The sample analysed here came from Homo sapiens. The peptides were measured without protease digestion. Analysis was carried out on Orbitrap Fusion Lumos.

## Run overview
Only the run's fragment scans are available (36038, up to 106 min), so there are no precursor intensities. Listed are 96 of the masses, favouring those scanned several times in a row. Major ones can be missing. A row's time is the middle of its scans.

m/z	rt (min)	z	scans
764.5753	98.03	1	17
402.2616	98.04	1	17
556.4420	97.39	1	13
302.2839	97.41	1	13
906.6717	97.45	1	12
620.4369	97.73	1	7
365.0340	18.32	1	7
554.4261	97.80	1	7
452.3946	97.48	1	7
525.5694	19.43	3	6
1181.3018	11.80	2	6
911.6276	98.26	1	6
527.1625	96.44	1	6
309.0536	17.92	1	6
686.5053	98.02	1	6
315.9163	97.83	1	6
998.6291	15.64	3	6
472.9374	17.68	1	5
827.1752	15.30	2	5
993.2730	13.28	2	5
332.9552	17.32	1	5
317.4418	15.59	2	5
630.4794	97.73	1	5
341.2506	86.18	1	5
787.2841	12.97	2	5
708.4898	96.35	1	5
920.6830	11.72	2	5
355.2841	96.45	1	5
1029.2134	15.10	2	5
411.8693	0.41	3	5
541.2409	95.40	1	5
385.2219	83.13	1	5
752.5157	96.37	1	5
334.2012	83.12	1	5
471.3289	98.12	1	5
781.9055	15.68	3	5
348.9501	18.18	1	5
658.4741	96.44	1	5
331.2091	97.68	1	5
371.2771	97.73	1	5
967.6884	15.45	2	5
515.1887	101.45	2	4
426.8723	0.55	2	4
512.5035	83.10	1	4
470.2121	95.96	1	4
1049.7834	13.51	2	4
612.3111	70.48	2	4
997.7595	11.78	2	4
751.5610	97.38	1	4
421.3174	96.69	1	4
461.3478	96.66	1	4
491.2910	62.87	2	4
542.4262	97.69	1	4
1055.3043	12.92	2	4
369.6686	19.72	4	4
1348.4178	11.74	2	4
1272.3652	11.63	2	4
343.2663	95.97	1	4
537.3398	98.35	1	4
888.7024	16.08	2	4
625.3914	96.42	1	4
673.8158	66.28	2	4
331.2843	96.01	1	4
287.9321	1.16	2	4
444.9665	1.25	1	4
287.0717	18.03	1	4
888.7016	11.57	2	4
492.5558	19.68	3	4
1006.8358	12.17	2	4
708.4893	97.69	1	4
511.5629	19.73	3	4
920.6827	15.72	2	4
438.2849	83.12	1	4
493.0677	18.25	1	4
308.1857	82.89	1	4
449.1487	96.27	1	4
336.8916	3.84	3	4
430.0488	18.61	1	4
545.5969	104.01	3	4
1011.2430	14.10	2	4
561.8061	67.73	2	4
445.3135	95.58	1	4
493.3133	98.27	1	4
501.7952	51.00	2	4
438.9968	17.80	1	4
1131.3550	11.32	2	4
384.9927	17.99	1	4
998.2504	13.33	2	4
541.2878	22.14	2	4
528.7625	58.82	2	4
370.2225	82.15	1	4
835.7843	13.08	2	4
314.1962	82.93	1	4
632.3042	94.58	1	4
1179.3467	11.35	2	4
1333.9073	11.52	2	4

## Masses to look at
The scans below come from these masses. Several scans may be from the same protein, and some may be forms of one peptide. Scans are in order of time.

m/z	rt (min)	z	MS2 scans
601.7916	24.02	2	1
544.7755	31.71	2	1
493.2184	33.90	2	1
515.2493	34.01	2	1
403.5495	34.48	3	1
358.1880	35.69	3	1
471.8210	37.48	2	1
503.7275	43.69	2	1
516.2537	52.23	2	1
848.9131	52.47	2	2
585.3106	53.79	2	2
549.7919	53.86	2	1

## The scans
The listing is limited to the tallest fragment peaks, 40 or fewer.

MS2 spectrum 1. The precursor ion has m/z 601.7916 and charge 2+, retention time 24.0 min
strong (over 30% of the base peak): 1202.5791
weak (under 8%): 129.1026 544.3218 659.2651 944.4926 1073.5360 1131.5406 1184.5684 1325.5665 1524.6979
Putative IDs:
1. EEERDQRVAA (90%)
Source protein: Golgin subfamily B member 1 (GOLGB1, Q14789)
Annotated peaks:
| m/z | ion |
|---|---|
| 1202.5791 | parent |
| 544.3218 | y5 |
| 659.2651 | b5 |
| 944.4926 | y8 |
| 1073.5360 | y9 |

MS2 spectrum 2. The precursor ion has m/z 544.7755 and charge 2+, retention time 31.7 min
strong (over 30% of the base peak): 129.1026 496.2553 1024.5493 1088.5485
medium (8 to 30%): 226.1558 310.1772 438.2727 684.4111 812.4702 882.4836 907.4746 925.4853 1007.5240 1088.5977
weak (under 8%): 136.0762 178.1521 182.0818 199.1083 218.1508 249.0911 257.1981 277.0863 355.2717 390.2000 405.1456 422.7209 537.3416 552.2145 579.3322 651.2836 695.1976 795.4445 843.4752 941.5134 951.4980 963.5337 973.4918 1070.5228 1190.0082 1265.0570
Putative IDs:
1. M(+15.99)EQFVKKY (99%)
Source protein: Testin (TES, Q9UGI8)
Annotated peaks:
| m/z | ion |
|---|---|
| 1088.5485 | parent |
| 812.4702 | y6 |
| 310.1772 | y2 |
| 684.4111 | y5 |
| 438.2727 | y3 |
| 907.4746 | b7 |
| 552.2145 | b4 |
| 405.1456 | b3 |
| 843.4752 | b7-CH4SO |
| 249.0911 | a2 |
| 651.2836 | b5 |
| 277.0863 | b2 |
| 182.0818 | y1 |
| 795.4445 | y6-NH3 |
| 941.5134 | y7 |
| 136.0762 | imm Y |
| 537.3416 | y4 |

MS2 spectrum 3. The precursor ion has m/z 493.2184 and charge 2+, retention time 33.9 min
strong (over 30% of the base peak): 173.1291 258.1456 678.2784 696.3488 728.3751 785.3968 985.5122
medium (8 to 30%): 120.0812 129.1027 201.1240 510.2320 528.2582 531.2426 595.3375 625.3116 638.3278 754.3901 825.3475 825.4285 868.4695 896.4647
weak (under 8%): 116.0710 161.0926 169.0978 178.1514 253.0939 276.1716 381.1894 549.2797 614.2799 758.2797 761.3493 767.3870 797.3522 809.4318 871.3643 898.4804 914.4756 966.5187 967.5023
Putative IDs:
1. KESDAM(+15.99)FAA (99%)
Source protein: Hepatocyte growth factor-regulated tyrosine kinase substrate (HGS, O14964)
Annotated peaks:
| m/z | ion |
|---|---|
| 678.2784 | b6 |
| 258.1456 | b2 |
| 825.3475 | b7 |
| 120.0812 | imm F |
| 531.2426 | b5 |
| 797.3522 | a7 |
| 614.2799 | b6-CH4SO |
| 761.3493 | b7-CH4SO |
| 161.0926 | y2 |
Likely co-fragmented peptide: SLFKHDPAA, 2+, precursor 493.26. Ions: b2 201.1240, y5 510.2320, y6 638.3278, b6 728.3751, y7 785.3968, b7 825.4285, b8 896.4647, y8 898.4804

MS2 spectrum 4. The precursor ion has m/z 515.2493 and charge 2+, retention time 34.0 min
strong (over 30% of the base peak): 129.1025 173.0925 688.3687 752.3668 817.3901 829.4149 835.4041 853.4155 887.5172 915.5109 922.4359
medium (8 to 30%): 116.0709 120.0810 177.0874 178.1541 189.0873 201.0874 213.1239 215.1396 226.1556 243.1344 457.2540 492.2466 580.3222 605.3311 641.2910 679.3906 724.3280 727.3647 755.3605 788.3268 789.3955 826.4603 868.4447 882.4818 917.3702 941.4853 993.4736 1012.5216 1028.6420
Putative IDs:
1. AEKYIM(+15.99)TSA (99%)
Source protein: Intraflagellar transport protein 88 homolog (IFT88, Q13099)
Annotated peaks:
| m/z | ion |
|---|---|
| 752.3668 | b6 |
| 835.4041 | b7-H2O |
| 688.3687 | b6-CH4SO |
| 829.4149 | y7 |
| 922.4359 | b8-H2O |
| 853.4155 | b7 |
| 173.0925 | a2 |
| 605.3311 | b5 |
| 201.0874 | b2 |
| 177.0874 | y2 |
| 492.2466 | b4 |

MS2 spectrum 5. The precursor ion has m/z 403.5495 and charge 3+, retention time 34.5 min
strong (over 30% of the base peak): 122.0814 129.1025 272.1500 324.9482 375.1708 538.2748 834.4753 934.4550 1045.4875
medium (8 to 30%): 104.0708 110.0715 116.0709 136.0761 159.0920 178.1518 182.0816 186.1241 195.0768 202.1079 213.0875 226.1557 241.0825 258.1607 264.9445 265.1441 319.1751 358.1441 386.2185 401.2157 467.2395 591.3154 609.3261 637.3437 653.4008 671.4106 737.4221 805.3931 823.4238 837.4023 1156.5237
Putative IDs:
1. KMDPKELGKY (90%)
Source protein: Nucleotide sugar transporter SLC35D2 (SLC35D2, Q76EJ3)
Annotated peaks:
| m/z | ion |
|---|---|
| 834.4753 | y7 |
| 375.1708 | b3 |
| 358.1441 | b3-NH3 |
| 136.0761 | imm Y |
| 737.4221 | y6 |
| 609.3261 | y5 |
| 182.0816 | y1 |
| 591.3154 | y5-H2O |

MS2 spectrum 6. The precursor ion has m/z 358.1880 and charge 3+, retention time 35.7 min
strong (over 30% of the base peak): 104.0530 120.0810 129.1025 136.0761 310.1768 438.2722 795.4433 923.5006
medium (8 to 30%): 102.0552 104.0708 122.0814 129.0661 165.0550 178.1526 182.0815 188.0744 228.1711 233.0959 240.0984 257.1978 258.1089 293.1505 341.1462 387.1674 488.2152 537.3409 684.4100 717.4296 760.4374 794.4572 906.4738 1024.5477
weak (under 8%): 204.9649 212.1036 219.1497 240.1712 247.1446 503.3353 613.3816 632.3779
Relative to scan 2, the neutral mass is about 15.99 Da lighter. The peaks in common include that scan's y1, y2, y3, y4 and y5.
Putative IDs:
1. MEQFVKKY (99%)
Source protein: Testin (TES, Q9UGI8)
Annotated peaks:
| m/z | ion |
|---|---|
| 136.0761 | imm Y |
| 104.0530 | imm M |
| 310.1768 | y2 |
| 120.0810 | imm F |
| 438.2722 | y3 |
| 923.5006 | y7-H2O |
| 795.4433 | y6-NH3 |
| 684.4100 | y5 |
| 257.1978 | int KK |
| 240.0984 | int EQ-H2O |
| 182.0815 | y1 |
| 293.1505 | y2-NH3 |
| 537.3409 | y4 |
| 258.1089 | int EQ |
| 233.0959 | a2 |
| 102.0552 | imm E |
| 228.1711 | int VK |
| 503.3353 | int FVKK |
| 219.1497 | int FV-CO |
| 247.1446 | int FV |

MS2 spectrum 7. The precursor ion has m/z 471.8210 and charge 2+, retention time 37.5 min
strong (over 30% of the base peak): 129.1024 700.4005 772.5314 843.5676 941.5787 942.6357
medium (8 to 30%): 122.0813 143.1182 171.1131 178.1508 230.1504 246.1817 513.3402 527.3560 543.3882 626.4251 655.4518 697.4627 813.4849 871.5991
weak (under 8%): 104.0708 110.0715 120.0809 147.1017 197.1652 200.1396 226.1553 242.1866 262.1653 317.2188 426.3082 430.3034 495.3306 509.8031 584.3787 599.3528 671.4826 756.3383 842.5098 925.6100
Putative IDs:
1. AVTKIIAKV (99%)
Source protein: Alpha-aminoadipic semialdehyde dehydrogenase (ALDH7A1, P49419)
Annotated peaks:
| m/z | ion |
|---|---|
| 942.6357 | parent |
| 772.5314 | y7 |
| 143.1182 | a2 |
| 697.4627 | b7 |
| 513.3402 | b5 |
| 171.1131 | b2 |
| 543.3882 | y5 |
| 626.4251 | b6 |
| 871.5991 | y8 |
| 246.1817 | y2 |
| 671.4826 | y6 |
| 430.3034 | y4 |
| 317.2188 | y3 |
| 495.3306 | b5-H2O |
| 426.3082 | int KIIA |

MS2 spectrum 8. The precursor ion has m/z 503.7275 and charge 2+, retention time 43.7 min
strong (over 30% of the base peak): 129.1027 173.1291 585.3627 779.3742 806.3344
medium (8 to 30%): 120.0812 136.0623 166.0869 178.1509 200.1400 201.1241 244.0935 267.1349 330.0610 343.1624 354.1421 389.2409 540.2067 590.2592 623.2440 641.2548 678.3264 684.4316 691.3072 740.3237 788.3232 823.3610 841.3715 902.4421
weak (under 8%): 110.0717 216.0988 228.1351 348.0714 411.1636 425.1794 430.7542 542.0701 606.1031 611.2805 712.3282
Putative IDs:
1. SIDTHGETF (99%)
Source protein: Exocyst complex component 5 (EXOC5, O00471)
Annotated peaks:
| m/z | ion |
|---|---|
| 173.1291 | a2 |
| 806.3344 | y7 |
| 120.0812 | imm F |
| 740.3237 | b7 |
| 166.0869 | y1 |
| 841.3715 | b8 |
| 788.3232 | y7-H2O |
| 201.1241 | b2 |
| 823.3610 | b8-H2O |
| 267.1349 | y2 |
| 691.3072 | y6 |
| 354.1421 | int DTH |
| 590.2592 | y5 |
| 712.3282 | a7 |
| 110.0717 | imm H |
| 411.1636 | int DTHG |
| 425.1794 | int THGE |
| 611.2805 | b6 |

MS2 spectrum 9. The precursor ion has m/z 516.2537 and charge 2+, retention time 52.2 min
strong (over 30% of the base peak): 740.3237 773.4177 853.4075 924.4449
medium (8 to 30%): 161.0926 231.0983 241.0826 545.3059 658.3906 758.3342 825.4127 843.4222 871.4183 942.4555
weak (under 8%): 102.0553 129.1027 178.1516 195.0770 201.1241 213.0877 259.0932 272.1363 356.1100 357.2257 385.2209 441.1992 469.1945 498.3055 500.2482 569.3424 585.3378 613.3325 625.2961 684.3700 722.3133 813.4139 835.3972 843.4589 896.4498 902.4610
Putative IDs:
1. EEDIRDLAA (99%)
Source protein: Deoxynucleotidyltransferase terminal-interacting protein 1 (DNTTIP1, Q9H147)
Annotated peaks:
| m/z | ion |
|---|---|
| 740.3237 | b6-H2O |
| 853.4075 | b7-H2O |
| 773.4177 | y7 |
| 924.4449 | b8-H2O |
| 871.4183 | b7 |
| 161.0926 | y2 |
| 843.4222 | a7 |
| 758.3342 | b6 |
| 545.3059 | y5 |
| 658.3906 | y6 |
| 231.0983 | a2 |
| 241.0826 | b2-H2O |
| 942.4555 | b8 |
| 902.4610 | y8 |
| 500.2482 | int DIRD |
| 356.1100 | b3-H2O |
| 625.2961 | b5-H2O |
| 102.0553 | a1 |
| 259.0932 | b2 |
| 385.2209 | int DIR |
| 272.1363 | int RD |
| 498.3055 | int IRDL |
| 469.1945 | b4-H2O |

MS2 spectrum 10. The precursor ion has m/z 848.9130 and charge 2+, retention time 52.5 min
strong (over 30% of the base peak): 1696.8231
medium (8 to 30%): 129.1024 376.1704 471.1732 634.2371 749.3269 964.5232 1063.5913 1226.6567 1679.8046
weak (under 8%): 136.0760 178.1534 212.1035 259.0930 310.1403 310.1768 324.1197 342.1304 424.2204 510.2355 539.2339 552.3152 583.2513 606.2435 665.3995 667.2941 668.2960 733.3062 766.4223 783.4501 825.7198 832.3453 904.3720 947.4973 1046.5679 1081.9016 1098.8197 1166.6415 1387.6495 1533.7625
Putative IDs:
1. (-17.03)-QTEEYVNGQLKNKY (99%)
Source protein: U6 snRNA-associated Sm-like protein LSm6 (LSM6, P62312)
Annotated peaks:
| m/z | ion |
|---|---|
| 1696.8231 | parent |
| 471.1732 | b4 |
| 964.5232 | y8 |
| 1063.5913 | y9 |
| 634.2371 | b5 |
| 1226.6567 | y10 |
| 342.1304 | b3 |
| 947.4973 | y8-NH3 |
| 733.3062 | b6 |
| 259.0930 | int EE |
| 552.3152 | y4 |
| 136.0760 | imm Y |
| 1387.6495 | b12 |
| 424.2204 | y3 |
| 665.3995 | y5 |
| 310.1768 | y2 |
| 324.1197 | b3-H2O |
| 904.3720 | b8 |
| 606.2435 | a5 |
| 1046.5679 | y9-NH3 |

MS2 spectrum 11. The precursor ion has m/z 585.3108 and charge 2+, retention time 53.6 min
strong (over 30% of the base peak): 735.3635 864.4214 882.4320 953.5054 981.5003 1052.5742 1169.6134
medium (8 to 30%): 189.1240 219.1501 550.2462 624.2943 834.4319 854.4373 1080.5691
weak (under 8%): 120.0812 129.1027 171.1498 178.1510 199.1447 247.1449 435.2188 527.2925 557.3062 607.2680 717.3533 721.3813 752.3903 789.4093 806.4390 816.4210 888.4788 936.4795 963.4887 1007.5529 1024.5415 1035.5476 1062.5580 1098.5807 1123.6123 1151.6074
Putative IDs:
1. RMFDGKFVVA (99%)
Source protein: Serine/threonine-protein kinase Kist (UHMK1, Q8TAS1)
Annotated peaks:
| m/z | ion |
|---|---|
| 981.5003 | b8 |
| 1169.6134 | parent |
| 953.5054 | a8 |
| 1052.5742 | a9 |
| 882.4320 | b7 |
| 864.4214 | b7-H2O |
| 735.3635 | b6 |
| 1080.5691 | b9 |
| 854.4373 | a7 |
| 550.2462 | b4 |
| 189.1240 | y2 |
| 219.1501 | int FV-CO |
| 247.1449 | int FV |
| 120.0812 | imm F |
| 607.2680 | b5 |
| 717.3533 | b6-H2O |
| 199.1447 | int VV |
| 171.1498 | int VV-CO |
| 963.4887 | b8-H2O |
| 1062.5580 | b9-H2O |
| 435.2188 | b3 |

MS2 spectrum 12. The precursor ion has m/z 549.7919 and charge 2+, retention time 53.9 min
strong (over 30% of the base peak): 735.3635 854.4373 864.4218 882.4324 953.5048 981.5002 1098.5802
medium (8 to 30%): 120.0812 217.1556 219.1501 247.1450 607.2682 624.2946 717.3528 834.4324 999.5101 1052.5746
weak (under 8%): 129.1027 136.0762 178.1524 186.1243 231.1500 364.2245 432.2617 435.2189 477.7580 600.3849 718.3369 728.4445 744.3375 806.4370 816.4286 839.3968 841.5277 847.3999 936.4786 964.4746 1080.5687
Against scan 11, the neutral mass is about 71.04 Da lighter. The peaks in common include that scan's b3, b5, b6, b7 and b8.
Putative IDs:
1. RMFDGKFVV (99%)
Source protein: Serine/threonine-protein kinase Kist (UHMK1, Q8TAS1)
Annotated peaks:
| m/z | ion |
|---|---|
| 1098.5802 | parent |
| 882.4324 | b7 |
| 953.5048 | a8 |
| 981.5002 | b8 |
| 864.4218 | b7-H2O |
| 735.3635 | b6 |
| 854.4373 | a7 |
| 219.1501 | int FV-CO |
| 120.0812 | imm F |
| 217.1556 | y2 |
| 607.2682 | b5 |
| 717.3528 | b6-H2O |
| 247.1450 | int FV |
| 718.3369 | b6-NH3 |
| 435.2189 | b3 |
| 964.4746 | b8-NH3 |
| 186.1243 | int GK |
| 432.2617 | int GKFV |
| 364.2245 | y3 |

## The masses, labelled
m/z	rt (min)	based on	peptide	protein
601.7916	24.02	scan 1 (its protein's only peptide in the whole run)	EEERDQRVAA	GOLGB1 (rests on one peptide)
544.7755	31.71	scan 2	M(+15.99)EQFVKKY	TES
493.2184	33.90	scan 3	KESDAM(+15.99)FAA	HGS
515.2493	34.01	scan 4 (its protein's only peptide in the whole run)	AEKYIM(+15.99)TSA	IFT88 (rests on one peptide)
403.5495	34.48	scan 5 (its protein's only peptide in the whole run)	KMDPKELGKY	SLC35D2 (rests on one peptide)
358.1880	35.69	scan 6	MEQFVKKY	TES
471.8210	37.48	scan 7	AVTKIIAKV	ALDH7A1
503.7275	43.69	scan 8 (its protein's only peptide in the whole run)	SIDTHGETF	EXOC5 (rests on one peptide)
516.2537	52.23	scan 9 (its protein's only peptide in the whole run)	EEDIRDLAA	DNTTIP1 (rests on one peptide)
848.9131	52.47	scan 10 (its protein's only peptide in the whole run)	(-17.03)-QTEEYVNGQLKNKY	LSM6 (rests on one peptide)
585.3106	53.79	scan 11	RMFDGKFVVA	UHMK1
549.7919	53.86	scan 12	RMFDGKFVV	UHMK1

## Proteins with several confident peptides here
- Scans 11 and 12: 2 peptides of Serine/threonine-protein kinase Kist (UHMK1, Q8TAS1). These scans cover residues 392-401 of its 419 residues.